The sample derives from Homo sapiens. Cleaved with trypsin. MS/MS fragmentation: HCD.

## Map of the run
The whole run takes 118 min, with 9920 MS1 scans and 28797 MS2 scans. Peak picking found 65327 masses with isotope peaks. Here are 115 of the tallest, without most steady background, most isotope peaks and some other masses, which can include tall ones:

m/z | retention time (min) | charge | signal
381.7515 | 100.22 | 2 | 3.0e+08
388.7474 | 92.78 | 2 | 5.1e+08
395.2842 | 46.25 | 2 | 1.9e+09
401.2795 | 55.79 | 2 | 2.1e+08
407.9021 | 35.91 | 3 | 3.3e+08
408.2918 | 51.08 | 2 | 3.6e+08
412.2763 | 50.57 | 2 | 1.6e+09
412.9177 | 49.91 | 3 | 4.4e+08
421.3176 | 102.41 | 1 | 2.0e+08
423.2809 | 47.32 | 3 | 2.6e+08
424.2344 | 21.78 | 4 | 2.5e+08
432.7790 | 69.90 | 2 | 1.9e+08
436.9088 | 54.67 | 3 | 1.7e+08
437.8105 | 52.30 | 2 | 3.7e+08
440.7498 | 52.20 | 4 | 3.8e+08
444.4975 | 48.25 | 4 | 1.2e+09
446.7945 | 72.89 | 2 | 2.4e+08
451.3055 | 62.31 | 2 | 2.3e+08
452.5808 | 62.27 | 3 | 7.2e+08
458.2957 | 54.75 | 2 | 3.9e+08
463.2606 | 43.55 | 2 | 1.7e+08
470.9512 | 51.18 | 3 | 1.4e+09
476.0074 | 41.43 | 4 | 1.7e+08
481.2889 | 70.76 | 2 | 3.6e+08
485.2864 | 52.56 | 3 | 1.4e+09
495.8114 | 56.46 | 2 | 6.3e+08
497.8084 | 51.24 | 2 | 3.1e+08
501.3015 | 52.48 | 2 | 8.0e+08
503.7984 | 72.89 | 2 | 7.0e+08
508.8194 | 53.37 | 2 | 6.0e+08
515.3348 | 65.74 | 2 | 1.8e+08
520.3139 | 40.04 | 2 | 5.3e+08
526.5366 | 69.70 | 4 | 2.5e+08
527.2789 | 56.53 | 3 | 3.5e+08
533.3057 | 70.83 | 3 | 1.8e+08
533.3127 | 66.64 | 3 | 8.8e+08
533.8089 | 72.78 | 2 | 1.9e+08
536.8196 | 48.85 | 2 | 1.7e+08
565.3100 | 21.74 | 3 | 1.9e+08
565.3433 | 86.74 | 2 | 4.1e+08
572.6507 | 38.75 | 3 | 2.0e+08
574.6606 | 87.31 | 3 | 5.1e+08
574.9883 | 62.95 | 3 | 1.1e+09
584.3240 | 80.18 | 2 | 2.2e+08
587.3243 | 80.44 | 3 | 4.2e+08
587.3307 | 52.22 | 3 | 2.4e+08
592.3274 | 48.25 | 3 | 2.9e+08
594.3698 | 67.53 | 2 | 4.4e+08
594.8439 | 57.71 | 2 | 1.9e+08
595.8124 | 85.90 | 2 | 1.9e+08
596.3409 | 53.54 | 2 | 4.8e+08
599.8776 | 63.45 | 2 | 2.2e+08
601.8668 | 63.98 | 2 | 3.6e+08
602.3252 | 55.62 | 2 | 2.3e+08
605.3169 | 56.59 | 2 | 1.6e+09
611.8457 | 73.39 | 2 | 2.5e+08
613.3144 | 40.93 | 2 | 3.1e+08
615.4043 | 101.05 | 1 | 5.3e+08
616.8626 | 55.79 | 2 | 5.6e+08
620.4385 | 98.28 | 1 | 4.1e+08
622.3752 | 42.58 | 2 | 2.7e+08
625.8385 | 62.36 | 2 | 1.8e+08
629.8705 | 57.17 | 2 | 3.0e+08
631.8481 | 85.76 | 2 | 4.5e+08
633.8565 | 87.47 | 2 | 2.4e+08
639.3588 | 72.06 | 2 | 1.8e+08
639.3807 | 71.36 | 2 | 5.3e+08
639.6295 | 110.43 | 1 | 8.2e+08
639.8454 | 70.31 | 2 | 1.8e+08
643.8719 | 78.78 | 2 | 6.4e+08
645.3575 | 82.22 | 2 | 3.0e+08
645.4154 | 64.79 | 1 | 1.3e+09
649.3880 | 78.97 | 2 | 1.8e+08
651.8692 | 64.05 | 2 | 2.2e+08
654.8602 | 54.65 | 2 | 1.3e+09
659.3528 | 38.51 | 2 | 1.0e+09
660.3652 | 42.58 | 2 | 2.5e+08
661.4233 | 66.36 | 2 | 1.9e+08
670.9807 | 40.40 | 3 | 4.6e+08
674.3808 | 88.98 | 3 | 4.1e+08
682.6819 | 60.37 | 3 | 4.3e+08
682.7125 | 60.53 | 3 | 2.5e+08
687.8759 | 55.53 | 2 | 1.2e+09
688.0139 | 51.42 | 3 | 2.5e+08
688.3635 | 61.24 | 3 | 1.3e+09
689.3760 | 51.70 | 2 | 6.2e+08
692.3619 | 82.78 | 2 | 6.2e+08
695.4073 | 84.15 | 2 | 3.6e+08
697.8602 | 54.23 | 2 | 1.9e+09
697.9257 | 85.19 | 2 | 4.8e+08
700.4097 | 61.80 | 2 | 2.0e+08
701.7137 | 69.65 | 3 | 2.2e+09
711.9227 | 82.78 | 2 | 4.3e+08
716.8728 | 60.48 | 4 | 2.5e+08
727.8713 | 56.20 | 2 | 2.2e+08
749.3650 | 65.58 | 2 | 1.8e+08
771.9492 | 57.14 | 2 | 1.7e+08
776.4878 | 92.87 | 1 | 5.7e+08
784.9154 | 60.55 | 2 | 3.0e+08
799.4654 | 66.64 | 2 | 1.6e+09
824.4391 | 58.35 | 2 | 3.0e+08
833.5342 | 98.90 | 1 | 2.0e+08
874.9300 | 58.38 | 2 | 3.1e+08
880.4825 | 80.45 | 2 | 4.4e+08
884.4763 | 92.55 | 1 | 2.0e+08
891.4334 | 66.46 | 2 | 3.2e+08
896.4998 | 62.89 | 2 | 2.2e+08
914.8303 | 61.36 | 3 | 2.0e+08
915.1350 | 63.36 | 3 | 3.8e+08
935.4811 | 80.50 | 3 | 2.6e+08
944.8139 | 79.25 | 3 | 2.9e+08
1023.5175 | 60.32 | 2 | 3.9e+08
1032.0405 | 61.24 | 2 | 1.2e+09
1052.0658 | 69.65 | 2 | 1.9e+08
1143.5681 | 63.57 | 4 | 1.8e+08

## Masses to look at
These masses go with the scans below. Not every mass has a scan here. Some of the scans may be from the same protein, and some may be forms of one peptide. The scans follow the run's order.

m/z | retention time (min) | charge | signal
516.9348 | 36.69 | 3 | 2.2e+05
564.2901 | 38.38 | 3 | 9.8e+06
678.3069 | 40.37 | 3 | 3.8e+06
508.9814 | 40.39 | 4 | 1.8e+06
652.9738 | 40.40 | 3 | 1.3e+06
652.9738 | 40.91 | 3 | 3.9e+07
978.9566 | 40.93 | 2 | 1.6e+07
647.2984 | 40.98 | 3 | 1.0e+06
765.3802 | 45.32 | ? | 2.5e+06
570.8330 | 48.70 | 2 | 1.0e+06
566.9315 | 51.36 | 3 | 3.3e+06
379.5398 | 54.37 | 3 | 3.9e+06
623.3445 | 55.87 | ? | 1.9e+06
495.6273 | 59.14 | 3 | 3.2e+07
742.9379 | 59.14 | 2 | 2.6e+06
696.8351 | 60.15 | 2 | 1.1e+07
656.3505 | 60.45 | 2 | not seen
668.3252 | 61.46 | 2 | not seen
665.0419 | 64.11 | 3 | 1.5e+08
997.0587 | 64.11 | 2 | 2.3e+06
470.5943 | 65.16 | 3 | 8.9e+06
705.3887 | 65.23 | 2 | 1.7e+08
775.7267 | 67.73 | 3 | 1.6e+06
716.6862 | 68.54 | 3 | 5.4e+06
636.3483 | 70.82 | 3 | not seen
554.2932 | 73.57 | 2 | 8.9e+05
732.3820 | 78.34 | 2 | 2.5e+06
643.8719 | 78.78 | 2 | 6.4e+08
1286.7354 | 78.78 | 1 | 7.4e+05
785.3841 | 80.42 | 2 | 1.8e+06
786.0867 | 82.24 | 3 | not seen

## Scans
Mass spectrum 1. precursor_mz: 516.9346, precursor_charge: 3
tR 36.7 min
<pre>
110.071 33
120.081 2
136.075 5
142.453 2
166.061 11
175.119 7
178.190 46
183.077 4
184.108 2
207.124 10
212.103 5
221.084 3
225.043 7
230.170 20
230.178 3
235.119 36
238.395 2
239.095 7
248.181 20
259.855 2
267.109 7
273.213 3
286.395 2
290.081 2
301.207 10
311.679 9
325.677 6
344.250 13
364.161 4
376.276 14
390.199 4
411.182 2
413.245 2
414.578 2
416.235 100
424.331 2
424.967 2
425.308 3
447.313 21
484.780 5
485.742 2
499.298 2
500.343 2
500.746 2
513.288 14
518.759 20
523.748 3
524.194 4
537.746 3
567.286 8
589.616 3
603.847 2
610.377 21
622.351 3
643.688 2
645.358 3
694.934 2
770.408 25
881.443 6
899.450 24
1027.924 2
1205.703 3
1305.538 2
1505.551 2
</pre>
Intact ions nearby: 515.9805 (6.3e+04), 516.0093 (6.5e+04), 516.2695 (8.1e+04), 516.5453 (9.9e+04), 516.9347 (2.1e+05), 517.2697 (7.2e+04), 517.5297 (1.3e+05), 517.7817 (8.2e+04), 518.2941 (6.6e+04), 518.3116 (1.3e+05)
Peak annotations: [(376.276, "y1+ +K[TMT6plex]"), (447.313, "y2+ +A"), (610.377, "y3+ +Y"), (770.408, "y4+ +C[Carbamidomethyl]"), (899.450, "y5+ +E"), (518.759, "y6++ +H"), (567.286, "y7++ +P"), (301.207, "b1+ +[TMT6plex]-A"), (416.235, "b2+ +D"), (513.288, "b3+ +P"), (325.677, "b4++ +H"), (390.199, "b5++ +E"), (881.443, "y5-H2O+"), (273.213, "a1+"), (207.124, "internal PH-CO"), (235.119, "internal PH"), (267.109, "internal HE"), (290.081, "internal EC[Carbamidomethyl]"), (364.161, "internal PHE"), (524.194, "internal PHEC[Carbamidomethyl]"), (110.071, "immonium H"), (136.075, "immonium Y"), (230.170, "cleaved tag")]
Candidate: [TMT6plex]-ADPHEC[Carbamidomethyl]YAK[TMT6plex] [very high, 99%]

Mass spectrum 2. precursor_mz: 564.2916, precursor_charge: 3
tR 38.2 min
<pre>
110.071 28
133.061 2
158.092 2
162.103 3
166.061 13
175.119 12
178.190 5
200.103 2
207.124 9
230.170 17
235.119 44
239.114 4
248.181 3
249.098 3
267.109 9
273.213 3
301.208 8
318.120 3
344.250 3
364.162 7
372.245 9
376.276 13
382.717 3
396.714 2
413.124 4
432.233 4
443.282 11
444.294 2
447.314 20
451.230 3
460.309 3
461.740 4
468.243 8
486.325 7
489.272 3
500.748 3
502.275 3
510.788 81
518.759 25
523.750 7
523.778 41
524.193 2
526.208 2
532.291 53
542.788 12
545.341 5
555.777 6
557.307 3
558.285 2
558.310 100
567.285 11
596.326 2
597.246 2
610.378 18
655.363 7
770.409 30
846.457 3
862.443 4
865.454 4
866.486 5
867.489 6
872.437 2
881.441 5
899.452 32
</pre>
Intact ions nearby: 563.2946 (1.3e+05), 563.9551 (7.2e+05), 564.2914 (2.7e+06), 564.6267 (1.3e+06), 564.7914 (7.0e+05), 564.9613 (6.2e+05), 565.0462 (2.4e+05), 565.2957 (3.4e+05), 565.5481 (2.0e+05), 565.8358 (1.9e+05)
Compared with scan 1, the neutral mass is about 142.07 Da heavier. Recurring here: that scan's b1+, y1+, y2+, y3+, y4+, y5+, y6++ and y7++. Moved by the same mass, divided by the ion's charge: that scan's b2+ to 558.310 (b4+ here), b3+ to 655.363 (b5+ here), b4++ to 396.714 (b6++ here).
Peak annotations: [(376.276, "y1+ +K[TMT6plex]"), (447.314, "y2+ +A"), (610.378, "y3+ +Y"), (770.409, "y4+ +C[Carbamidomethyl]"), (899.452, "y5+ +E"), (518.759, "y6++ +H"), (567.285, "y7++ +P"), (301.208, "b1+ +[TMT6plex]-A"), (372.245, "b2+ +A"), (443.282, "b3+ +A"), (558.310, "b4+ +D"), (655.363, "b5+ +P"), (396.714, "b6++ +H"), (881.441, "y5-H2O+"), (273.213, "a1+"), (344.250, "a2+"), (558.285, "precursor-H2O+++"), (207.124, "internal PH-CO"), (235.119, "internal PH"), (239.114, "internal HE-CO"), (249.098, "internal HE-H2O"), (267.109, "internal HE"), (364.162, "internal PHE"), (524.193, "internal PHEC[Carbamidomethyl]"), (110.071, "immonium H"), (230.170, "cleaved tag")]
Candidate: [TMT6plex]-AAADPHEC[Carbamidomethyl]YAK[TMT6plex] [very high, 99%]

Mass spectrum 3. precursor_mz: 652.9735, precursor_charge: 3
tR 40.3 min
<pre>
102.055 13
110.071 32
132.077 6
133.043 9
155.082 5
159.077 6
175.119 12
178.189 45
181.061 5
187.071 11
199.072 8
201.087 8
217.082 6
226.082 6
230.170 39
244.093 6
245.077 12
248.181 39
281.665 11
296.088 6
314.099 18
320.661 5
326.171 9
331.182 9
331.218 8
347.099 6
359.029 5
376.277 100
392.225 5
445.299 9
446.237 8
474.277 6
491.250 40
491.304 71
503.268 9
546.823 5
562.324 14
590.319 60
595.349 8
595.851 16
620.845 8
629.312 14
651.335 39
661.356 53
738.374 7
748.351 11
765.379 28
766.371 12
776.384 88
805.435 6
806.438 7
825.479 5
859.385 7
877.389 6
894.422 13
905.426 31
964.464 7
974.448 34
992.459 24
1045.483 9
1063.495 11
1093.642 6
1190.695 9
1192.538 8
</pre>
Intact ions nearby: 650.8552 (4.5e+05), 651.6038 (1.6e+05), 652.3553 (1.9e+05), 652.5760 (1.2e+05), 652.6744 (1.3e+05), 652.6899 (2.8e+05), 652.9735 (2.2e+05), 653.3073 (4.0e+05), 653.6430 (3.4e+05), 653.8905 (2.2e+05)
Peak annotations: [(376.277, "y1+ +K[TMT6plex]"), (491.304, "y2+ +D"), (651.335, "y3+ +C[Carbamidomethyl]"), (326.171, "y3++"), (765.379, "y4+ +N"), (894.422, "y5+ +E"), (331.218, "b1+ +[TMT6plex]-T"), (491.250, "b2+ +C[Carbamidomethyl]"), (590.319, "b3+ +V"), (661.356, "b4+ +A"), (776.384, "b5+ +D"), (905.426, "b6+ +E"), (992.459, "b7+ +S"), (1063.495, "b8+ +A"), (1192.538, "b9+ +E"), (474.277, "y2-NH3+"), (748.351, "y4-NH3+"), (877.389, "y5-NH3+"), (974.448, "b7-H2O+"), (1045.483, "b8-H2O+"), (562.324, "a3+"), (964.464, "a7+"), (159.077, "internal SA"), (187.071, "internal AD"), (199.072, "internal ES-H2O"), (201.087, "internal AE"), (217.082, "internal ES"), (226.082, "internal EN-H2O"), (244.093, "internal EN"), (245.077, "internal DE"), (102.055, "immonium E"), (133.043, "immonium C(cam)"), (230.170, "cleaved tag")]
Candidate: [TMT6plex]-TC[Carbamidomethyl]VADESAENC[Carbamidomethyl]DK[TMT6plex] [very high, 99%]

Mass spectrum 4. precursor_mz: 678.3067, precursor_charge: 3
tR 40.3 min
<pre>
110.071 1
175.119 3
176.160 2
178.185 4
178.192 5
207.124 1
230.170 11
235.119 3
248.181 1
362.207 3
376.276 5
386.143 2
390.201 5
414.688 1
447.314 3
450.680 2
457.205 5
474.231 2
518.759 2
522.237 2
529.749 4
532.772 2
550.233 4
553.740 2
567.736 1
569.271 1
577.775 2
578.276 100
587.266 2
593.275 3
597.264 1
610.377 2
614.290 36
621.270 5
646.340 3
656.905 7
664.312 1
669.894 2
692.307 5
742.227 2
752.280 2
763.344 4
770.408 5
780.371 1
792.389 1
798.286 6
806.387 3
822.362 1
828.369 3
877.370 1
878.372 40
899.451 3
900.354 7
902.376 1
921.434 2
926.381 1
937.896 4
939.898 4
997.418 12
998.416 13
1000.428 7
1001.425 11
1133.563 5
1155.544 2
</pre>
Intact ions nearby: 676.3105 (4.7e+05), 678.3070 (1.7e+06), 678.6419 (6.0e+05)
Against scan 2, the neutral mass is about 342.05 Da heavier. Shared peaks include that scan's y1+, y2+, y3+, y4+, y5+ and y6++. Moved by the same mass, divided by the ion's charge: that scan's b4+ to 900.354 (b6+ here), b6++ to 567.736 (b8++ here).
Peak annotations: [(376.276, "y1+ +K[TMT6plex]"), (447.314, "y2+ +A"), (610.377, "y3+ +Y"), (770.408, "y4+ +C[Carbamidomethyl]"), (899.451, "y5+ +E"), (518.759, "y6++ +H"), (1133.563, "y7+ +P"), (822.362, "y12++"), (390.201, "b1+ +[TMT6plex]-C[Carbamidomethyl]"), (550.233, "b2+ +C[Carbamidomethyl]"), (621.270, "b3+ +A"), (692.307, "b4+ +A"), (763.344, "b5+ +A"), (900.354, "b6+ +D[Cation:Na]"), (567.736, "b8++ +PH"), (362.207, "a1+"), (522.237, "a2+"), (593.275, "a3+"), (664.312, "a4+"), (110.071, "immonium H"), (230.170, "cleaved tag")]
Candidate: [TMT6plex]-C[Carbamidomethyl]C[Carbamidomethyl]AAADPHEC[Carbamidomethyl]YAK[TMT6plex] with a sodium ion in place of a proton (+21.982 Da) (unlocalised) [high, 90%]

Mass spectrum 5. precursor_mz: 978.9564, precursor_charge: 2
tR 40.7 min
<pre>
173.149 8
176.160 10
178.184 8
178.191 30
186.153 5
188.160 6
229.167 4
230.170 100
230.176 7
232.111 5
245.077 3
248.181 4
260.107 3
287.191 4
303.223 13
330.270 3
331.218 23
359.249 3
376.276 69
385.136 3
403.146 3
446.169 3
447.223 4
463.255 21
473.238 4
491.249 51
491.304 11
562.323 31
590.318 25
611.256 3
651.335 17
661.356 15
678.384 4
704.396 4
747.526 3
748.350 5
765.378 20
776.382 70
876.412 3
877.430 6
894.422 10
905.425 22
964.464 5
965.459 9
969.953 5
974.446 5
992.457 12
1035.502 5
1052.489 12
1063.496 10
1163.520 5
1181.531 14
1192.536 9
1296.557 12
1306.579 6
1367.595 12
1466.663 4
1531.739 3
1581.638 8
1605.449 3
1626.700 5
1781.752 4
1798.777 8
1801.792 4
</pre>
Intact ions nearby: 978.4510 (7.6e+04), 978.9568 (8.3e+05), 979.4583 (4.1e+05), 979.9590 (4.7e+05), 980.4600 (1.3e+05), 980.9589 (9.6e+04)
The same neutral mass as scan 3, in a different charge state and at about the same time. Shared peaks include that scan's b7+, b8+, b9+, y1+, y2+, y3+, y4+ and y5+.
Peak annotations: [(376.276, "y1+ +K[TMT6plex]"), (491.304, "y2+ +D"), (651.335, "y3+ +C[Carbamidomethyl]"), (765.378, "y4+ +N"), (894.422, "y5+ +E"), (965.459, "y6+ +A"), (1052.489, "y7+ +S"), (1181.531, "y8+ +E"), (1296.557, "y9+ +D"), (1367.595, "y10+ +A"), (1466.663, "y11+ +V"), (1626.700, "y12+ +C[Carbamidomethyl]"), (331.218, "b1+ +[TMT6plex]-T"), (491.249, "b2+ +C[Carbamidomethyl]"), (590.318, "b3+ +V"), (661.356, "b4+ +A"), (776.382, "b5+ +D"), (905.425, "b6+ +E"), (992.457, "b7+ +S"), (1063.496, "b8+ +A"), (1192.536, "b9+ +E"), (1306.579, "b10+ +N"), (1581.638, "b12+ +C[Carbamidomethyl]D"), (359.249, "y1-NH3+"), (748.350, "y4-NH3+"), (876.412, "y5-H2O+"), (1163.520, "y8-H2O+"), (473.238, "b2-H2O+"), (974.446, "b7-H2O+"), (303.223, "a1+"), (463.255, "a2+"), (562.323, "a3+"), (877.430, "a6+"), (964.464, "a7+"), (1035.502, "a8+"), (969.953, "precursor-H2O++"), (232.111, "internal C[Carbamidomethyl]V-CO"), (245.077, "internal DE"), (260.107, "internal C[Carbamidomethyl]V"), (403.146, "internal ADES"), (446.169, "internal C[Carbamidomethyl]VAD"), (230.170, "cleaved tag")]
Candidate: [TMT6plex]-TC[Carbamidomethyl]VADESAENC[Carbamidomethyl]DK[TMT6plex] [very high, 99%]

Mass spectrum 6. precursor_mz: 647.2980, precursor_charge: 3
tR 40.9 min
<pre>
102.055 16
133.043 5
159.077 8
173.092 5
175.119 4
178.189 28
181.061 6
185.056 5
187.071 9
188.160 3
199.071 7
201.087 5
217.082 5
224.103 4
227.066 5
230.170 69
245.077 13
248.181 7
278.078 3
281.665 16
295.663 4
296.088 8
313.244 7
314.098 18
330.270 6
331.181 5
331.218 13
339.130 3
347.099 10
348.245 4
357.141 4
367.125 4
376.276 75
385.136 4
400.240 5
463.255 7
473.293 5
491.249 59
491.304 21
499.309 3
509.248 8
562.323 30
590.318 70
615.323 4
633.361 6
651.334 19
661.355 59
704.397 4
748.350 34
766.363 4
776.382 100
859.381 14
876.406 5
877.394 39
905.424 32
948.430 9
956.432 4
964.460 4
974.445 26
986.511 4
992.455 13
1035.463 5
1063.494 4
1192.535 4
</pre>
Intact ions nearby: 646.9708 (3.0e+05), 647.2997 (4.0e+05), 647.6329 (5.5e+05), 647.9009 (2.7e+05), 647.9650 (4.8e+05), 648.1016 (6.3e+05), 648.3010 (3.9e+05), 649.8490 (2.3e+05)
Relative to scan 5, this peptide measures about 17.03 Da lighter. The peaks in common include scan 5's b5+, b6+, b7+, b8+, b9+, y1+, y2+ and y3+. Moved by the same mass: that scan's y4+ to 748.350, y5+ to 877.394, y6+ to 948.430, y7+ to 1035.463.
Peak annotations: [(376.276, "y1+ +K[TMT6plex]"), (491.304, "y2+ +D"), (651.334, "y3+ +C[Carbamidomethyl]"), (748.350, "y4+ +N[Ammonia-loss]"), (877.394, "y5+ +E"), (948.430, "y6+ +A"), (1035.463, "y7+ +S"), (331.218, "b1+ +[TMT6plex]-T"), (491.249, "b2+ +C[Carbamidomethyl]"), (590.318, "b3+ +V"), (661.355, "b4+ +A"), (776.382, "b5+ +D"), (905.424, "b6+ +E"), (992.455, "b7+ +S"), (1063.494, "b8+ +A"), (1192.535, "b9+ +E"), (473.293, "y2-H2O+"), (859.381, "y5-H2O+"), (974.445, "b7-H2O+"), (463.255, "a2+"), (562.323, "a3+"), (633.361, "a4+"), (964.460, "a7+"), (159.077, "internal SA"), (173.092, "internal AE-CO"), (187.071, "internal AD"), (199.071, "internal EN[Ammonia-loss]-CO"), (201.087, "internal AE"), (217.082, "internal ES"), (227.066, "internal EN[Ammonia-loss]"), (245.077, "internal DE"), (385.136, "internal SAEN[Ammonia-loss]"), (102.055, "immonium E"), (133.043, "immonium C(cam)"), (230.170, "cleaved tag")]
Candidate: [TMT6plex]-TC[Carbamidomethyl]VADESAEN[Ammonia-loss]C[Carbamidomethyl]DK[TMT6plex] [high, 90%]

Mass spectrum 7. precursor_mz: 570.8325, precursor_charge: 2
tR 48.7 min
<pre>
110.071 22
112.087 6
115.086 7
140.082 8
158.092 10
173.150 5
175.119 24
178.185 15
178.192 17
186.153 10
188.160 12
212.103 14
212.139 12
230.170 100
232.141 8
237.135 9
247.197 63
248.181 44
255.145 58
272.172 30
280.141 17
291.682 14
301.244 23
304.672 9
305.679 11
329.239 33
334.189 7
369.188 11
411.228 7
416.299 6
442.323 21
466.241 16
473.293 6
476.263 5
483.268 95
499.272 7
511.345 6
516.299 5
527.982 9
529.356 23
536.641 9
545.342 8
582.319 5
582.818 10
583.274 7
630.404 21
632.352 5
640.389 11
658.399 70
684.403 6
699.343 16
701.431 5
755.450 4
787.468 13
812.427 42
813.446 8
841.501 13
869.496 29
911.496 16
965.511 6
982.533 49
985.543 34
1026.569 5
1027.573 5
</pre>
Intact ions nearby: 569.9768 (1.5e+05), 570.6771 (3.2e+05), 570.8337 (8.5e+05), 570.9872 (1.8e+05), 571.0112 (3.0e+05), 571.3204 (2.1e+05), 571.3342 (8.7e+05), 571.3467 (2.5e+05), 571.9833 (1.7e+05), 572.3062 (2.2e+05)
Peak annotations: [(175.119, "y1+ +R"), (272.172, "y2+ +P"), (483.268, "y4+ +PN"), (699.343, "y6+ +SE"), (812.427, "y7+ +L"), (329.239, "b1+ +[TMT6plex]-V"), (442.323, "b2+ +L"), (529.356, "b3+ +S"), (658.399, "b4+ +E"), (755.450, "b5+ +P"), (869.496, "b6+ +N"), (158.092, "y1-NH3+"), (255.145, "y2-NH3+"), (369.188, "y3-NH3+"), (466.241, "y4-NH3+"), (511.345, "b3-H2O+"), (640.389, "b4-H2O+"), (301.244, "a1+"), (630.404, "a4+"), (841.501, "a6+"), (212.103, "internal PN"), (112.087, "immonium R-NH3"), (230.170, "cleaved tag")]
Candidate: [TMT6plex]-VLSEPNPR [very high, 99%]

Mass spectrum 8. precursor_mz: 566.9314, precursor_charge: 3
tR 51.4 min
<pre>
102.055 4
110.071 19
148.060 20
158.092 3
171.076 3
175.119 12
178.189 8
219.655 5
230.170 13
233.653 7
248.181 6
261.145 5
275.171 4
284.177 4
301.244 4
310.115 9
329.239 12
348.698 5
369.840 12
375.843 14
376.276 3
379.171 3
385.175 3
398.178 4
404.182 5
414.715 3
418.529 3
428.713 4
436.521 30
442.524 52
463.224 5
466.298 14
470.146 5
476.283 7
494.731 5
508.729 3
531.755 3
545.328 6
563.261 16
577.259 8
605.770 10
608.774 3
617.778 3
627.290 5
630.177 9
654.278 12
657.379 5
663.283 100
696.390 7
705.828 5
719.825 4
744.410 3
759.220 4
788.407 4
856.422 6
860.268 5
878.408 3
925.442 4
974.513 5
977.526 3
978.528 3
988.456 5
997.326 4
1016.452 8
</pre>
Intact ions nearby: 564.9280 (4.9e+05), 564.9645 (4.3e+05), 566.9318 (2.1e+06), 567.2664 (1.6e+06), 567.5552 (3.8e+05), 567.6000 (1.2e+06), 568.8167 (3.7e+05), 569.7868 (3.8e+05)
Peak annotations: [(148.060, "y1+ +E"), (261.145, "y2+ +L"), (329.239, "b1+ +[TMT6plex]-V"), (466.298, "b2+ +H"), (233.653, "b2++"), (284.177, "b3++ +T"), (696.390, "b4+ +E"), (348.698, "b4++"), (856.422, "b5+ +C[Carbamidomethyl]"), (428.713, "b5++"), (1016.452, "b6+ +C[Carbamidomethyl]"), (508.729, "b6++"), (577.259, "b7++ +H"), (605.770, "b8++ +G"), (663.283, "b9++ +D"), (719.825, "b10++ +L"), (275.171, "b3-H2O++"), (654.278, "b9-H2O++"), (301.244, "a1+"), (988.456, "a6+"), (310.115, "internal HGD"), (470.146, "internal C[Carbamidomethyl]HGD"), (102.055, "immonium E"), (110.071, "immonium H"), (230.170, "cleaved tag")]
Candidate: [TMT6plex]-VHTEC[Carbamidomethyl]C[Carbamidomethyl]HGDLLE [very high, 99%]

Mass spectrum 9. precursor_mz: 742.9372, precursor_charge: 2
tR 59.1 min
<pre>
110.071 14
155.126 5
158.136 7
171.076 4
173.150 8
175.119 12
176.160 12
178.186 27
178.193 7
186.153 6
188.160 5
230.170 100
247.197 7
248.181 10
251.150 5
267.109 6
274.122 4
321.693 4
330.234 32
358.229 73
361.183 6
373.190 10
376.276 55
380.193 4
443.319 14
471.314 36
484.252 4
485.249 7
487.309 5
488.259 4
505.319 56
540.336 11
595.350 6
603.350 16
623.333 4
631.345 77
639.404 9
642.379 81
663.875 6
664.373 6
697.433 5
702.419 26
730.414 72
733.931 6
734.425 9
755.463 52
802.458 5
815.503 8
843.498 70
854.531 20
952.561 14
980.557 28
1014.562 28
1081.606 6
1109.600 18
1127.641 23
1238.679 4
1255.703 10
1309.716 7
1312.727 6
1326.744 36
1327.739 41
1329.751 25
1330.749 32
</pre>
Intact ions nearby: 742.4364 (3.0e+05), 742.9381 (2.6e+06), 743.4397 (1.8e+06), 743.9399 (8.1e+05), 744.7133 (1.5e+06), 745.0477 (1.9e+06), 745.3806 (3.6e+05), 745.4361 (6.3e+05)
Peak annotations: [(376.276, "y1+ +K[TMT6plex]"), (505.319, "y2+ +E"), (642.379, "y3+ +H"), (755.463, "y4+ +L"), (854.531, "y5+ +V"), (1014.562, "y6+ +C[Carbamidomethyl]"), (1127.641, "y7+ +L"), (358.229, "b1+ +[TMT6plex]-Q"), (471.314, "b2+ +L"), (631.345, "b3+ +C[Carbamidomethyl]"), (730.414, "b4+ +V"), (843.498, "b5+ +L"), (980.557, "b6+ +H"), (1109.600, "b7+ +E"), (487.309, "y2-H2O+"), (330.234, "a1+"), (443.319, "a2+"), (603.350, "a3+"), (702.419, "a4+"), (815.503, "a5+"), (952.561, "a6+"), (1081.606, "a7+"), (733.931, "precursor-H2O++"), (734.425, "precursor-NH3++"), (251.150, "internal LH"), (267.109, "internal HE"), (274.122, "internal LC[Carbamidomethyl]"), (373.190, "internal LC[Carbamidomethyl]V"), (380.193, "internal LHE"), (110.071, "immonium H"), (230.170, "cleaved tag")]
Candidate: [TMT6plex]-QLC[Carbamidomethyl]VLHEK[TMT6plex] [very high, 99%]

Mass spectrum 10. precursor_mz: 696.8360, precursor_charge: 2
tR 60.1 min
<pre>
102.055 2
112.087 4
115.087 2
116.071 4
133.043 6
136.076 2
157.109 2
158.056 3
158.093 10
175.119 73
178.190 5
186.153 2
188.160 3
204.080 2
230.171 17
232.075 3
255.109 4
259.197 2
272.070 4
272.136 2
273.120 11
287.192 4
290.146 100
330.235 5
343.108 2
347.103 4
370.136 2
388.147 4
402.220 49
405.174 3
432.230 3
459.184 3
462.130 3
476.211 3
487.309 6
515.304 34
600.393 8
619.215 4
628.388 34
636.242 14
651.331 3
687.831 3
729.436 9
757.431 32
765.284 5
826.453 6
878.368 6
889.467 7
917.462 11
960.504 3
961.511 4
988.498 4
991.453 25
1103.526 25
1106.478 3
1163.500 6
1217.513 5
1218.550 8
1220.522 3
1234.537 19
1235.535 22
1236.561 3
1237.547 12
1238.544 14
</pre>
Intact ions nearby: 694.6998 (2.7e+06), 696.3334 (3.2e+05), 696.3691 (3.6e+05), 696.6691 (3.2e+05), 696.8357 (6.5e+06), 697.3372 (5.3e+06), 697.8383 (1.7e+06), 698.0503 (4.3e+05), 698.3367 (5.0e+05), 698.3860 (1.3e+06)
Peak annotations: [(175.119, "y1+ +R"), (290.146, "y2+ +D"), (405.174, "y3+ +D"), (476.211, "y4+ +A"), (636.242, "y5+ +C[Carbamidomethyl]"), (765.284, "y6+ +E"), (878.368, "y7+ +L"), (991.453, "y8+ +L"), (1106.478, "y9+ +D"), (287.192, "b1+ +[TMT6plex]-G"), (402.220, "b2+ +D"), (515.304, "b3+ +L"), (628.388, "b4+ +L"), (757.431, "b5+ +E"), (917.462, "b6+ +C[Carbamidomethyl]"), (988.498, "b7+ +A"), (1103.526, "b8+ +D"), (1218.550, "b9+ +D"), (157.109, "y1-H2O+"), (158.093, "y1-NH3+"), (272.136, "y2-H2O+"), (273.120, "y2-NH3+"), (388.147, "y3-NH3+"), (459.184, "y4-NH3+"), (619.215, "y5-NH3+"), (259.197, "a1+"), (487.309, "a3+"), (600.393, "a4+"), (729.436, "a5+"), (889.467, "a6+"), (960.504, "a7+"), (687.831, "precursor-H2O++"), (204.080, "internal C[Carbamidomethyl]A-CO"), (232.075, "internal C[Carbamidomethyl]A"), (347.103, "internal C[Carbamidomethyl]AD"), (462.130, "internal C[Carbamidomethyl]ADD"), (102.055, "immonium E"), (112.087, "immonium R-NH3"), (133.043, "immonium C(cam)"), (230.171, "cleaved tag")]
Candidate: [TMT6plex]-GDLLEC[Carbamidomethyl]ADDR [very high, 99%]

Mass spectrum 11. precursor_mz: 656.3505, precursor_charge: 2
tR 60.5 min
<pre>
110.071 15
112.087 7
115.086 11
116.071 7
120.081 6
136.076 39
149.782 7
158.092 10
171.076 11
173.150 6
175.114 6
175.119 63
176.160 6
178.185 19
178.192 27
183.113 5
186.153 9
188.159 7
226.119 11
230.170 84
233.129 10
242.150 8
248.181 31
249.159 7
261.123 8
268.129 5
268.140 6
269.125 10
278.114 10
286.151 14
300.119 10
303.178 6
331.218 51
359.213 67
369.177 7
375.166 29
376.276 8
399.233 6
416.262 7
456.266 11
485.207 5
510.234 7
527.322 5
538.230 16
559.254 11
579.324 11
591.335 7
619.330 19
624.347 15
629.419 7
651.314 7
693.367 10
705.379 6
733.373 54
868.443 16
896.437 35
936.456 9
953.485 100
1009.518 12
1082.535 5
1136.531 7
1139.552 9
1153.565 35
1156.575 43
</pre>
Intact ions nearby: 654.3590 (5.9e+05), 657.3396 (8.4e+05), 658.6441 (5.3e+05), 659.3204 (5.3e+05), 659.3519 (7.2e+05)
Peak annotations: [(175.119, "y1+ +R"), (303.178, "y2+ +Q"), (416.262, "y3+ +L"), (579.324, "y4+ +Y"), (693.367, "y5+ +N"), (953.485, "y7+ +PY"), (359.213, "b1+ +[TMT6plex]-E"), (456.266, "b2+ +P"), (619.330, "b3+ +Y"), (733.373, "b4+ +N"), (896.437, "b5+ +Y"), (1009.518, "b6+ +L"), (158.092, "y1-NH3+"), (286.151, "y2-NH3+"), (399.233, "y3-NH3+"), (936.456, "y7-NH3+"), (331.218, "a1+"), (591.335, "a3+"), (705.379, "a4+"), (868.443, "a5+"), (233.129, "internal PY-CO"), (242.150, "internal LQ"), (261.123, "internal PY"), (278.114, "internal YN"), (375.166, "internal PYN"), (538.230, "internal PYNY"), (651.314, "internal PYNYL"), (112.087, "immonium R-NH3"), (136.076, "immonium Y"), (230.170, "cleaved tag")]
Candidate: [TMT6plex]-EPYNYLQR [very high, 99%]

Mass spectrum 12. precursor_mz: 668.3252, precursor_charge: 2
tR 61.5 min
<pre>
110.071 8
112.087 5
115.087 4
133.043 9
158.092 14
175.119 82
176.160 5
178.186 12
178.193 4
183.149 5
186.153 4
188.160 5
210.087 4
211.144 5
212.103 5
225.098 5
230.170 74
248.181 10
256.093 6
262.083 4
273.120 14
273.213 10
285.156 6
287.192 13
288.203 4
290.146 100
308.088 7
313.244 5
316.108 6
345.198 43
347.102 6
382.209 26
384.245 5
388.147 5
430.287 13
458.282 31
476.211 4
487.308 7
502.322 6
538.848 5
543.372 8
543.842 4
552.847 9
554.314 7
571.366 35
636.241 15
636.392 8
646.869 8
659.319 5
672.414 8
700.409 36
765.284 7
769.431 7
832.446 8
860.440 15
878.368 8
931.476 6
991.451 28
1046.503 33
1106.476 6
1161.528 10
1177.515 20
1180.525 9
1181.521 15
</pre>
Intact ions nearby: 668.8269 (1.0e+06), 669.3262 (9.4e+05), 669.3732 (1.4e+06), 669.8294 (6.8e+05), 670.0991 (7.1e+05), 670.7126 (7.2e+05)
Against scan 10, the neutral mass is about 57.02 Da lighter. Recurring here: that scan's y1+, y2+, y4+, y5+, y6+, y7+ and y8+. Shifted by that mass: scan 10's b2+ to 345.198 (b1+ here), b3+ to 458.282 (b2+ here), b4+ to 571.366 (b3+ here), b5+ to 700.409 (b4+ here), b6+ to 860.440 (b5+ here).
Peak annotations: [(175.119, "y1+ +R"), (290.146, "y2+ +D"), (476.211, "y4+ +AD"), (636.241, "y5+ +C[Carbamidomethyl]"), (765.284, "y6+ +E"), (878.368, "y7+ +L"), (991.451, "y8+ +L"), (345.198, "b1+ +[TMT6plex]-D"), (458.282, "b2+ +L"), (571.366, "b3+ +L"), (700.409, "b4+ +E"), (860.440, "b5+ +C[Carbamidomethyl]"), (931.476, "b6+ +A"), (1046.503, "b7+ +D"), (1161.528, "b8+ +D"), (158.092, "y1-NH3+"), (273.120, "y2-NH3+"), (388.147, "y3-NH3+"), (430.287, "a2+"), (543.372, "a3+"), (672.414, "a4+"), (832.446, "a5+"), (659.319, "precursor-H2O++"), (347.102, "internal C[Carbamidomethyl]AD"), (112.087, "immonium R-NH3"), (133.043, "immonium C(cam)"), (230.170, "cleaved tag")]
Candidate: [TMT6plex]-DLLEC[Carbamidomethyl]ADDR [very high, 99%]

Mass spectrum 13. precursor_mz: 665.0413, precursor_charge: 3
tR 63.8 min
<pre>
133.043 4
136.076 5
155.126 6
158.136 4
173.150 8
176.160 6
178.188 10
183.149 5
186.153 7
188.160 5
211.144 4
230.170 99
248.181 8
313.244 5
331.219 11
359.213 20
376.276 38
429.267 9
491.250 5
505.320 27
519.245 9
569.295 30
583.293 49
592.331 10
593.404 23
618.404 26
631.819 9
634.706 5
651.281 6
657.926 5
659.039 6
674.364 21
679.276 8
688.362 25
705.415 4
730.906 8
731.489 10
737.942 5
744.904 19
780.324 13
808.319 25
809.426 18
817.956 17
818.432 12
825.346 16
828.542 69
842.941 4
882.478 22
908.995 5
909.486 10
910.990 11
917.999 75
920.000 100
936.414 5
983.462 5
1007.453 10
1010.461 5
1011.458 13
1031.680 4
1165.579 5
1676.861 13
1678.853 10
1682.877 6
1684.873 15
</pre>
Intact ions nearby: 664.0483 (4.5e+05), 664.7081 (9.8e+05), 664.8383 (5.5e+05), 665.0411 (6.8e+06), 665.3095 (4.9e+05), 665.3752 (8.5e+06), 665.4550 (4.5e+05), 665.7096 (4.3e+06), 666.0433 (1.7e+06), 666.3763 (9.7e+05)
Peak annotations: [(376.276, "y1+ +K[TMT6plex]"), (505.320, "y2+ +E"), (618.404, "y3+ +L"), (731.489, "y4+ +L"), (828.542, "y5+ +P"), (593.404, "y6++ +K[TMT6plex]"), (657.926, "y7++ +E"), (737.942, "y8++ +C[Carbamidomethyl]"), (817.956, "y9++ +C[Carbamidomethyl]"), (359.213, "b1+ +[TMT6plex]-E"), (519.245, "b2+ +C[Carbamidomethyl]"), (679.276, "b3+ +C[Carbamidomethyl]"), (808.319, "b4+ +E"), (1165.579, "b5+ +K[TMT6plex]"), (583.293, "b5++"), (631.819, "b6++ +P"), (688.362, "b7++ +L"), (744.904, "b8++ +L"), (809.426, "b9++ +E"), (331.219, "a1+"), (491.250, "a2+"), (651.281, "a3+"), (780.324, "a4+"), (659.039, "precursor-H2O+++"), (183.149, "internal PL-CO"), (211.144, "internal PL"), (133.043, "immonium C(cam)"), (230.170, "cleaved tag")]
Candidate: [TMT6plex]-EC[Carbamidomethyl]C[Carbamidomethyl]EK[TMT6plex]PLLEK[TMT6plex] [very high, 99%]

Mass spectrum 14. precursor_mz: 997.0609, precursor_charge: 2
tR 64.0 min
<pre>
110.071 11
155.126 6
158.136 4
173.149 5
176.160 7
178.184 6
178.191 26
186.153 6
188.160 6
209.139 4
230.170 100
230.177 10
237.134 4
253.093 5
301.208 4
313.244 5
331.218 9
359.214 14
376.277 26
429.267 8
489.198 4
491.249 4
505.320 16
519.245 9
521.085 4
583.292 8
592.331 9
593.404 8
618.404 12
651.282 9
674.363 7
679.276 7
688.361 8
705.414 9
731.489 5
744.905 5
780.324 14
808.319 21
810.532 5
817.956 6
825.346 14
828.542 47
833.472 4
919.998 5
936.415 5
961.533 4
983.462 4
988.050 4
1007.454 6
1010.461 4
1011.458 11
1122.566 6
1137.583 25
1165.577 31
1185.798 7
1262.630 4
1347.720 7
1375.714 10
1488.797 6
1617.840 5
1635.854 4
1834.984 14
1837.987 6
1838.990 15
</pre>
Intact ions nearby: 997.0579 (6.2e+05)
The same neutral mass as scan 13, at another charge and at about the same time. The peaks in common include that scan's b8++, y1+, y2+, y3+, y4+, y5+, y6++ and y9++.
Peak annotations: [(376.277, "y1+ +K[TMT6plex]"), (505.320, "y2+ +E"), (618.404, "y3+ +L"), (731.489, "y4+ +L"), (828.542, "y5+ +P"), (1185.798, "y6+ +K[TMT6plex]"), (593.404, "y6++"), (817.956, "y9++ +C[Carbamidomethyl]C[Carbamidomethyl]E"), (359.214, "b1+ +[TMT6plex]-E"), (519.245, "b2+ +C[Carbamidomethyl]"), (679.276, "b3+ +C[Carbamidomethyl]"), (808.319, "b4+ +E"), (1165.577, "b5+ +K[TMT6plex]"), (583.292, "b5++"), (1262.630, "b6+ +P"), (1375.714, "b7+ +L"), (688.361, "b7++"), (1488.797, "b8+ +L"), (744.905, "b8++"), (1617.840, "b9+ +E"), (810.532, "y5-H2O+"), (331.218, "a1+"), (491.249, "a2+"), (651.282, "a3+"), (780.324, "a4+"), (1137.583, "a5+"), (1347.720, "a7+"), (988.050, "precursor-H2O++"), (230.170, "cleaved tag")]
Candidate: [TMT6plex]-EC[Carbamidomethyl]C[Carbamidomethyl]EK[TMT6plex]PLLEK[TMT6plex] [very high, 99%]

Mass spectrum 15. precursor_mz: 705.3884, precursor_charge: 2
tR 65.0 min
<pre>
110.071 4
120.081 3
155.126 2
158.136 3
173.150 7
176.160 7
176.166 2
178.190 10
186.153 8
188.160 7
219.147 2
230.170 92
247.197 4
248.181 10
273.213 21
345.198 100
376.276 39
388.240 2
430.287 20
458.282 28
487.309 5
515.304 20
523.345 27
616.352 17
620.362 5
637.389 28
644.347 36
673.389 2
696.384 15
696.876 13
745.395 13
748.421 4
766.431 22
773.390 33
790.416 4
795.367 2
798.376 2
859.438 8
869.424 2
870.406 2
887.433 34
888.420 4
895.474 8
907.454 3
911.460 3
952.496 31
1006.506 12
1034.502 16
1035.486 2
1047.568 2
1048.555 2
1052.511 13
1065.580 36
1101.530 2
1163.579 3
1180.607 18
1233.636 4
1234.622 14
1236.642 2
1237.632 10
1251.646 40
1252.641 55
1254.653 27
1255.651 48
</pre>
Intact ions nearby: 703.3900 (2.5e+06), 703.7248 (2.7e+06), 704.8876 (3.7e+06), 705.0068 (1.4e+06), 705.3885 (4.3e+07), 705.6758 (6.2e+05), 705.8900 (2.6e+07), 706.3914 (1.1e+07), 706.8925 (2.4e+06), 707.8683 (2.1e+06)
Peak annotations: [(376.276, "y1+ +K[TMT6plex]"), (523.345, "y2+ +F"), (637.389, "y3+ +N"), (766.431, "y4+ +E"), (895.474, "y5+ +E"), (952.496, "y6+ +G"), (1065.580, "y7+ +L"), (345.198, "b1+ +[TMT6plex]-D"), (458.282, "b2+ +L"), (515.304, "b3+ +G"), (644.347, "b4+ +E"), (773.390, "b5+ +E"), (887.433, "b6+ +N"), (1034.502, "b7+ +F"), (620.362, "y3-NH3+"), (748.421, "y4-H2O+"), (1047.568, "y7-H2O+"), (1048.555, "y7-NH3+"), (869.424, "b6-H2O+"), (870.406, "b6-NH3+"), (430.287, "a2+"), (487.309, "a3+"), (616.352, "a4+"), (745.395, "a5+"), (859.438, "a6+"), (1006.506, "a7+"), (696.384, "precursor-H2O++"), (696.876, "precursor-NH3++"), (120.081, "immonium F"), (230.170, "cleaved tag")]
Candidate: [TMT6plex]-DLGEENFK[TMT6plex] [very high, 99%]

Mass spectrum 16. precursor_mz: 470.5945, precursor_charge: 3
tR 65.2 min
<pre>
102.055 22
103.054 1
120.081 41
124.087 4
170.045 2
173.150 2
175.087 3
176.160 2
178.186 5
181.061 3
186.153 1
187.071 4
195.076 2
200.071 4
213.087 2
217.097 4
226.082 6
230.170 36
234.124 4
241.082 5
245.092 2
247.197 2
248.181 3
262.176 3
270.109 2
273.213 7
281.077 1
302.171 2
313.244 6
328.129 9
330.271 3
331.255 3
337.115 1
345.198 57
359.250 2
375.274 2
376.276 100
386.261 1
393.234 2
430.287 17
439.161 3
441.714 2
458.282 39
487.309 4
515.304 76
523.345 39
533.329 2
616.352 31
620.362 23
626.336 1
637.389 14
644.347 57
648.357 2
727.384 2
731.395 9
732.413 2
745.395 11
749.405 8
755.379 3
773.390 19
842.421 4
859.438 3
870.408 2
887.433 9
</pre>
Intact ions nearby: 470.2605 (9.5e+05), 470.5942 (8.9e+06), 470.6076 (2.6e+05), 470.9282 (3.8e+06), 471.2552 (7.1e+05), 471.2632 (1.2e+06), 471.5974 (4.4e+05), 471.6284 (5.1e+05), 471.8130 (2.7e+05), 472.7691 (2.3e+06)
The same neutral mass as scan 15, in a different charge state and at about the same time. Shared peaks include scan 15's b2+, b3+, b4+, b5+, b6+, y1+, y2+ and y3+.
Peak annotations: [(376.276, "y1+ +K[TMT6plex]"), (523.345, "y2+ +F"), (262.176, "y2++"), (637.389, "y3+ +N"), (345.198, "b1+ +[TMT6plex]-D"), (458.282, "b2+ +L"), (515.304, "b3+ +G"), (644.347, "b4+ +E"), (773.390, "b5+ +E"), (887.433, "b6+ +N"), (359.250, "y1-NH3+"), (620.362, "y3-NH3+"), (749.405, "y4-NH3+"), (626.336, "b4-H2O+"), (755.379, "b5-H2O+"), (870.408, "b6-NH3+"), (430.287, "a2+"), (487.309, "a3+"), (616.352, "a4+"), (745.395, "a5+"), (859.438, "a6+"), (187.071, "internal GE"), (102.055, "immonium E"), (120.081, "immonium F"), (230.170, "cleaved tag")]
Candidate: [TMT6plex]-DLGEENFK[TMT6plex] [very high, 99%]

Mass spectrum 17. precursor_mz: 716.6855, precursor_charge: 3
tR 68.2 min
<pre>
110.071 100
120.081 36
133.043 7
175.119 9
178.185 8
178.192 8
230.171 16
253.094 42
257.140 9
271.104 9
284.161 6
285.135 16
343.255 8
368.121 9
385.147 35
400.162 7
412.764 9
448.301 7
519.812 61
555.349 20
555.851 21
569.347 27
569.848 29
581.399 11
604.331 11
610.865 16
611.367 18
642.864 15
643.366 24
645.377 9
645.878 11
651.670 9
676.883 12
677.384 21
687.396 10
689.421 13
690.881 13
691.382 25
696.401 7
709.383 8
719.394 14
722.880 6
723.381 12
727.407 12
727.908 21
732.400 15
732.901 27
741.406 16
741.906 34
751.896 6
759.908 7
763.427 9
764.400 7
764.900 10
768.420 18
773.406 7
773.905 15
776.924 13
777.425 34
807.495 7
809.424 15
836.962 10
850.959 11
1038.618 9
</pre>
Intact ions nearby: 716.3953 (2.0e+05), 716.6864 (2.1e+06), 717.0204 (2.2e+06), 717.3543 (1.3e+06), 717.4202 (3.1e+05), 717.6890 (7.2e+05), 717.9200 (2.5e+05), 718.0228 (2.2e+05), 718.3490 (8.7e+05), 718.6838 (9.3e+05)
Peak annotations: [(385.147, "y3+ +HDN"), (343.255, "b1+ +[TMT6plex]-L"), (412.764, "b5++"), (1038.618, "b7+ +VD"), (519.812, "b7++"), (569.347, "b8++ +V"), (642.864, "b9++ +M[Oxidation]"), (722.880, "b10++ +C[Carbamidomethyl]"), (773.406, "b11++ +T"), (368.121, "y3-NH3+"), (581.399, "b3-NH3+"), (807.495, "b5-NH3+"), (764.400, "b11-H2O++"), (400.162, "internal FHD"), (110.071, "immonium H"), (120.081, "immonium F"), (133.043, "immonium C(cam)"), (230.171, "cleaved tag"), (569.848, "b8++ M+1"), (764.900, "b11-H2O++ M+1")]
Candidate: [TMT6plex]-LVRPEVDVM[Oxidation]C[Carbamidomethyl]TAFHDN [very high, 99%]

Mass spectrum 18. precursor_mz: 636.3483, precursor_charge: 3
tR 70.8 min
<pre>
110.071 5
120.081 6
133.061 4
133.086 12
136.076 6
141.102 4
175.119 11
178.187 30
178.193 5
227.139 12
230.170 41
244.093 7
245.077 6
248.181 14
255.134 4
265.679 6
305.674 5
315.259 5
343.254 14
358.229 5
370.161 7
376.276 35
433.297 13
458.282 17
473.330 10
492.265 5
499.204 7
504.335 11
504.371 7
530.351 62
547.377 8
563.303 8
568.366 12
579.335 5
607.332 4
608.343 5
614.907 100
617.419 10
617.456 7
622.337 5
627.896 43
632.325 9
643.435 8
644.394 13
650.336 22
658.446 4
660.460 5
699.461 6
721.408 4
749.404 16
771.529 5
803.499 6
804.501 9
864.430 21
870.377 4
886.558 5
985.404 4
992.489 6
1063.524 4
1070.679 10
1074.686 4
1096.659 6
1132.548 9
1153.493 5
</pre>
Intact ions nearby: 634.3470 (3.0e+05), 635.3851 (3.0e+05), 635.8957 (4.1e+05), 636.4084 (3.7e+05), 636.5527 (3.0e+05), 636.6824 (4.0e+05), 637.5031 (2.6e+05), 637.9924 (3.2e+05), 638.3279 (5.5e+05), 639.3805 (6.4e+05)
Peak annotations: [(376.276, "y1+ +K[TMT6plex]"), (433.297, "y2+ +G"), (530.351, "y3+ +P"), (265.679, "y3++"), (644.394, "y4+ +N"), (458.282, "y7++ +ASI"), (492.265, "b2+ +[TMT6plex]-FD"), (563.303, "b3+ +A"), (650.336, "b4+ +S"), (749.404, "b5+ +V"), (864.430, "b6+ +D"), (992.489, "b7+ +Q"), (1063.524, "b8+ +A"), (632.325, "b4-H2O+"), (1132.548, "b9-H2O+"), (622.337, "a4+"), (721.408, "a5+"), (120.081, "immonium F"), (230.170, "cleaved tag")]
Candidate: [TMT6plex]-FDASVDQASINPGK[TMT6plex] [very high, 99%]

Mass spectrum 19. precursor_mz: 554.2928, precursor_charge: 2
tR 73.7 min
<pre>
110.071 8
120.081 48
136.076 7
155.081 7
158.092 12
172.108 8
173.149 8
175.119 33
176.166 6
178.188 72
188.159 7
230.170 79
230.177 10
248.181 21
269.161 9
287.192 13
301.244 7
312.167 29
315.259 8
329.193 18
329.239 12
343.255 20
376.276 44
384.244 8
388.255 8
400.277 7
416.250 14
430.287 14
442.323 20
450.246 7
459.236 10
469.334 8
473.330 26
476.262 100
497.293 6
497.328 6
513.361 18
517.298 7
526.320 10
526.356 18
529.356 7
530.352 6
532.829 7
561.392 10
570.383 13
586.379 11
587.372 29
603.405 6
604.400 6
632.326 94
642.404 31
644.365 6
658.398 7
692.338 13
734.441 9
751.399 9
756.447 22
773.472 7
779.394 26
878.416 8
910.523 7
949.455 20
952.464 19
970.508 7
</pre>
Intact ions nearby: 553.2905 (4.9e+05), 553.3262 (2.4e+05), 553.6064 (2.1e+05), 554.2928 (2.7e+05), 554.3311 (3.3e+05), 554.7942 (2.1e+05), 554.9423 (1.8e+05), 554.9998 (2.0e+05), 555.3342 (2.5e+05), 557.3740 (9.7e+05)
Peak annotations: [(175.119, "y1+ +R"), (329.193, "y3+ +PG"), (476.262, "y4+ +F"), (692.338, "y6+ +TD"), (416.250, "b1+ +[TMT6plex]-W"), (517.298, "b2+ +T"), (632.326, "b3+ +D"), (779.394, "b4+ +F"), (158.092, "y1-NH3+"), (312.167, "y3-NH3+"), (459.236, "y4-NH3+"), (388.255, "a1+"), (751.399, "a4+"), (120.081, "immonium F"), (230.170, "cleaved tag")]
Candidate: [TMT6plex]-WTDFPGR [high, 95%]

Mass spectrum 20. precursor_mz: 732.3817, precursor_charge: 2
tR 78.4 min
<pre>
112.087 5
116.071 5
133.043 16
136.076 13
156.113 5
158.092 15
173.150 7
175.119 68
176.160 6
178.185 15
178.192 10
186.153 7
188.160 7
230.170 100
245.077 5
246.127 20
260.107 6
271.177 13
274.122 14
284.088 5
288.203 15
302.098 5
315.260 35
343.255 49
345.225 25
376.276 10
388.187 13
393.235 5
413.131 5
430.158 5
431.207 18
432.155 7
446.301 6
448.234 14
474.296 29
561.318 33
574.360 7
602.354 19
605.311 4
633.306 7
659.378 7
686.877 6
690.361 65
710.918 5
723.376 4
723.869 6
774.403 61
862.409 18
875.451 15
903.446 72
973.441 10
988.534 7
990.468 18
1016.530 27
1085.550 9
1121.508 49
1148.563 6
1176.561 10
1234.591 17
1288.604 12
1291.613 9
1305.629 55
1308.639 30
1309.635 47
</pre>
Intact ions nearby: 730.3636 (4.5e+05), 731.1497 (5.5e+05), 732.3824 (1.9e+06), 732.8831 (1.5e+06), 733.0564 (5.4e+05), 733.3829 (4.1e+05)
Peak annotations: [(175.119, "y1+ +R"), (288.203, "y2+ +L"), (448.234, "y3+ +C[Carbamidomethyl]"), (561.318, "y4+ +I"), (690.361, "y5+ +E"), (862.409, "y7+ +GD"), (990.468, "y8+ +Q"), (1121.508, "y9+ +M"), (343.255, "b1+ +[TMT6plex]-L"), (474.296, "b2+ +M"), (602.354, "b3+ +Q"), (659.378, "b4+ +G"), (774.403, "b5+ +D"), (903.446, "b6+ +E"), (1016.530, "b7+ +I"), (1176.561, "b8+ +C[Carbamidomethyl]"), (158.092, "y1-NH3+"), (271.177, "y2-NH3+"), (431.207, "y3-NH3+"), (973.441, "y8-NH3+"), (315.260, "a1+"), (446.301, "a2+"), (574.360, "a3+"), (875.451, "a6+"), (988.534, "a7+"), (1148.563, "a8+"), (723.376, "precursor-H2O++"), (723.869, "precursor-NH3++"), (245.077, "internal DE"), (246.127, "internal IC[Carbamidomethyl]-CO"), (260.107, "internal MQ"), (274.122, "internal IC[Carbamidomethyl]"), (284.088, "internal GDE-H2O"), (302.098, "internal GDE"), (430.158, "internal QGDE"), (432.155, "internal MQGD"), (112.087, "immonium R-NH3"), (133.043, "immonium C(cam)"), (230.170, "cleaved tag")]
Candidate: [TMT6plex]-LMQGDEIC[Carbamidomethyl]LR [very high, 99%]

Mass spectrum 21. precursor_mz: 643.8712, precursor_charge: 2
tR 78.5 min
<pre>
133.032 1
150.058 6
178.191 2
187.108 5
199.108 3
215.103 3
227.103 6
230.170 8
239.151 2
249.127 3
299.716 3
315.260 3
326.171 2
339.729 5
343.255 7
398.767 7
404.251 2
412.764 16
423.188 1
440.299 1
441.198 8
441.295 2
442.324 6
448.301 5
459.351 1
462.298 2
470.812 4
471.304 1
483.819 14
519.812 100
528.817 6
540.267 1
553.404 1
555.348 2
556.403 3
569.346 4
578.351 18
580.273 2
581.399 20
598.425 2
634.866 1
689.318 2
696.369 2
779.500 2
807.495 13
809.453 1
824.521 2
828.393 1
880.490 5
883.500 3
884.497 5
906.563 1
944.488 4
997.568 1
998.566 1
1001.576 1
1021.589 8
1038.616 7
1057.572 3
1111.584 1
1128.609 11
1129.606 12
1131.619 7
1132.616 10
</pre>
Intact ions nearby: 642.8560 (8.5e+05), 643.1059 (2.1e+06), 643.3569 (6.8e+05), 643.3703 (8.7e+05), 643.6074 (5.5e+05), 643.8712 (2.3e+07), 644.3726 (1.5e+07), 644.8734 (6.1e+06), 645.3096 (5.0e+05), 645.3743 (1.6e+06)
Against scan 17, the neutral mass is about 861.31 Da lighter. The peaks in common include that scan's b1+, b5++, b7+, b7++ and b8++.
Peak annotations: [(150.058, "y1+ +M"), (249.127, "y2+ +V"), (689.318, "y6+"), (944.488, "y8+ +VR"), (343.255, "b1+ +[TMT6plex]-L"), (442.324, "b2+ +V"), (598.425, "b3+ +R"), (824.521, "b5+ +PE"), (412.764, "b5++"), (462.298, "b6++ +V"), (1038.616, "b7+ +D"), (519.812, "b7++"), (569.346, "b8++ +V"), (828.393, "y7-NH3+"), (581.399, "b3-NH3+"), (339.729, "b4-NH3++"), (807.495, "b5-NH3+"), (404.251, "b5-NH3++"), (906.563, "b6-NH3+"), (1021.589, "b7-NH3+"), (315.260, "a1+"), (634.866, "precursor-H2O++"), (187.108, "internal VD-CO"), (199.108, "internal PE-CO"), (215.103, "internal VD"), (227.103, "internal PE"), (326.171, "internal PEV"), (441.198, "internal PEVD"), (540.267, "internal PEVDV"), (230.170, "cleaved tag")]
Candidate: [TMT6plex]-LVRPEVDVM [very high, 99%]

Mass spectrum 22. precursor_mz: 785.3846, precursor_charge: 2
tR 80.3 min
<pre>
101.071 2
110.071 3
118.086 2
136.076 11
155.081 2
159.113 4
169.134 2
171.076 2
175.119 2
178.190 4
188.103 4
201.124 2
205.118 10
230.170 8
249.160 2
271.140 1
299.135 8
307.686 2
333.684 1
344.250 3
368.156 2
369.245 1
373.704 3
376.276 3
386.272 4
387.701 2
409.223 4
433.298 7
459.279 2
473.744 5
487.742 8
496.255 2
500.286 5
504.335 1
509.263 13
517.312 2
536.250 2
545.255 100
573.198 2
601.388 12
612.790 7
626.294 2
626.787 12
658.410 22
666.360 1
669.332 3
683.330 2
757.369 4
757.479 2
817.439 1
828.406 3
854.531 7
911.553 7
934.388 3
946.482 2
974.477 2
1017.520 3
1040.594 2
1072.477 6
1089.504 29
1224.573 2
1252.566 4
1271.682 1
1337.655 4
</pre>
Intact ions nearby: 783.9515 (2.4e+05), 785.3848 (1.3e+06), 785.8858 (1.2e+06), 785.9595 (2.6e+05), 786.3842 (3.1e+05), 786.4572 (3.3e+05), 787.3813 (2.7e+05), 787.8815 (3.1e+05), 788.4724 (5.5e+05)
Peak annotations: [(118.086, "y1+ +V"), (205.118, "y2+ +S"), (386.272, "b1+ +[TMT6plex]-R"), (517.312, "b2+ +M"), (974.477, "b6+"), (487.742, "b6++"), (1089.504, "b7+ +D"), (545.255, "b7++"), (1252.566, "b8+ +Y"), (626.787, "b8++"), (683.330, "b9++ +L"), (500.286, "b2-NH3+"), (757.369, "b4-NH3+"), (828.406, "b5-NH3+"), (1072.477, "b7-NH3+"), (536.250, "b7-H2O++"), (946.482, "a6+"), (1224.573, "a8+"), (201.124, "internal LS"), (573.198, "internal PC[Carbamidomethyl]AED"), (136.076, "immonium Y"), (230.170, "cleaved tag")]
Candidate: [TMT6plex]-RMPC[Carbamidomethyl]AEDYLSV [very high, 99%]

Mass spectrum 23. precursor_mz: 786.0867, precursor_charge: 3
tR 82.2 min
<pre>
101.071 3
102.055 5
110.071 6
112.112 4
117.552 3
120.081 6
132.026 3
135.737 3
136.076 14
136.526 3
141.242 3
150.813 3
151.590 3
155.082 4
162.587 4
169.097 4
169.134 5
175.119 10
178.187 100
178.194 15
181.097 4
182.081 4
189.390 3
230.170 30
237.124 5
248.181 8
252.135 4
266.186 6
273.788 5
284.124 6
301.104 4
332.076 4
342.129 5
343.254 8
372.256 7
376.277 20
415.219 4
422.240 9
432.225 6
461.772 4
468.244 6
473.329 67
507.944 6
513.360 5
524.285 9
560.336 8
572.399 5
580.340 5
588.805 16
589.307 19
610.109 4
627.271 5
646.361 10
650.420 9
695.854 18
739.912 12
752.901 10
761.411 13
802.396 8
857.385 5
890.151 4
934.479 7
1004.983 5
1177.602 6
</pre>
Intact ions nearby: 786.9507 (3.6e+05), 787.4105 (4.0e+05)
Peak annotations: no assignments
Candidate: unassigned

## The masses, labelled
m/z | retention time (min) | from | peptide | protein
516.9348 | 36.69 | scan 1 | [TMT6plex]-ADPHEC[Carbamidomethyl]YAK[TMT6plex] | ALB
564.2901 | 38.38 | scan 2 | [TMT6plex]-AAADPHEC[Carbamidomethyl]YAK[TMT6plex] | ALB
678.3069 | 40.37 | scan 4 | [TMT6plex]-C[Carbamidomethyl]C[Carbamidomethyl]AAADPHEC[Carbamidomethyl]YAK[TMT6plex] with a sodium ion in place of a proton (+21.982 Da); the site is not settled | ALB
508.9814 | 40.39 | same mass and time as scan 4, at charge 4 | [TMT6plex]-C[Carbamidomethyl]C[Carbamidomethyl]AAADPHEC[Carbamidomethyl]YAK[TMT6plex] plus a sodium ion in place of a proton (+21.982 Da), site not determined | ALB
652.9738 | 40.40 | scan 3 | [TMT6plex]-TC[Carbamidomethyl]VADESAENC[Carbamidomethyl]DK[TMT6plex] | ALB
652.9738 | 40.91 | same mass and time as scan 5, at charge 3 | [TMT6plex]-TC[Carbamidomethyl]VADESAENC[Carbamidomethyl]DK[TMT6plex] | ALB
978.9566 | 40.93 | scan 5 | [TMT6plex]-TC[Carbamidomethyl]VADESAENC[Carbamidomethyl]DK[TMT6plex] | ALB
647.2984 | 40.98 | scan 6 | [TMT6plex]-TC[Carbamidomethyl]VADESAEN[Ammonia-loss]C[Carbamidomethyl]DK[TMT6plex] | ALB
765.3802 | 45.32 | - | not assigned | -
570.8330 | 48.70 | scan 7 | [TMT6plex]-VLSEPNPR | CAD
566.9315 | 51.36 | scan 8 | [TMT6plex]-VHTEC[Carbamidomethyl]C[Carbamidomethyl]HGDLLE | ALB
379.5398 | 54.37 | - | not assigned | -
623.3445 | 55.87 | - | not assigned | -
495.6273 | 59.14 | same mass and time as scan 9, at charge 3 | [TMT6plex]-QLC[Carbamidomethyl]VLHEK[TMT6plex] | ALB
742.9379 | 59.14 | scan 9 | [TMT6plex]-QLC[Carbamidomethyl]VLHEK[TMT6plex] | ALB
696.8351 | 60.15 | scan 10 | [TMT6plex]-GDLLEC[Carbamidomethyl]ADDR | ALB
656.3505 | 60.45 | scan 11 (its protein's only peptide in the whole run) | [TMT6plex]-EPYNYLQR | P3H3 (rests on one peptide)
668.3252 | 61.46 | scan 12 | [TMT6plex]-DLLEC[Carbamidomethyl]ADDR | ALB
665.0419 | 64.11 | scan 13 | [TMT6plex]-EC[Carbamidomethyl]C[Carbamidomethyl]EK[TMT6plex]PLLEK[TMT6plex] | ALB
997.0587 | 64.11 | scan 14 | [TMT6plex]-EC[Carbamidomethyl]C[Carbamidomethyl]EK[TMT6plex]PLLEK[TMT6plex] | ALB
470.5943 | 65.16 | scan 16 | [TMT6plex]-DLGEENFK[TMT6plex] | ALB
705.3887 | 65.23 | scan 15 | [TMT6plex]-DLGEENFK[TMT6plex] | ALB
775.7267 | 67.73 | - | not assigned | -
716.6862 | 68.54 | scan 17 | [TMT6plex]-LVRPEVDVM[Oxidation]C[Carbamidomethyl]TAFHDN | ALB
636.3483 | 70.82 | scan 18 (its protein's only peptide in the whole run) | [TMT6plex]-FDASVDQASINPGK[TMT6plex] | HK3 (rests on one peptide)
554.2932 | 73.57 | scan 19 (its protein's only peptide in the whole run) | [TMT6plex]-WTDFPGR | TIMM29 (rests on one peptide)
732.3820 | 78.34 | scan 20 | [TMT6plex]-LMQGDEIC[Carbamidomethyl]LR | UPF1
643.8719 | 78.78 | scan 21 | [TMT6plex]-LVRPEVDVM | ALB
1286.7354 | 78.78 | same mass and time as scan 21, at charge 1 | [TMT6plex]-LVRPEVDVM | ALB
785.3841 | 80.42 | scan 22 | [TMT6plex]-RMPC[Carbamidomethyl]AEDYLSV | ALB
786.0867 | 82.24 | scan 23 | not assigned | -

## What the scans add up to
- Scans 1, 2, 3, 4, 5, 6, 8, 9, 10, 12, 13, 14, 15, 16, 17, 21 and 22: 13 peptides of Albumin (ALB, P02768). These scans cover residues 37-44, 76-88, 139-154, 265-281, 301-310, 384-396, 469-479 and 483-490 of its 609 residues.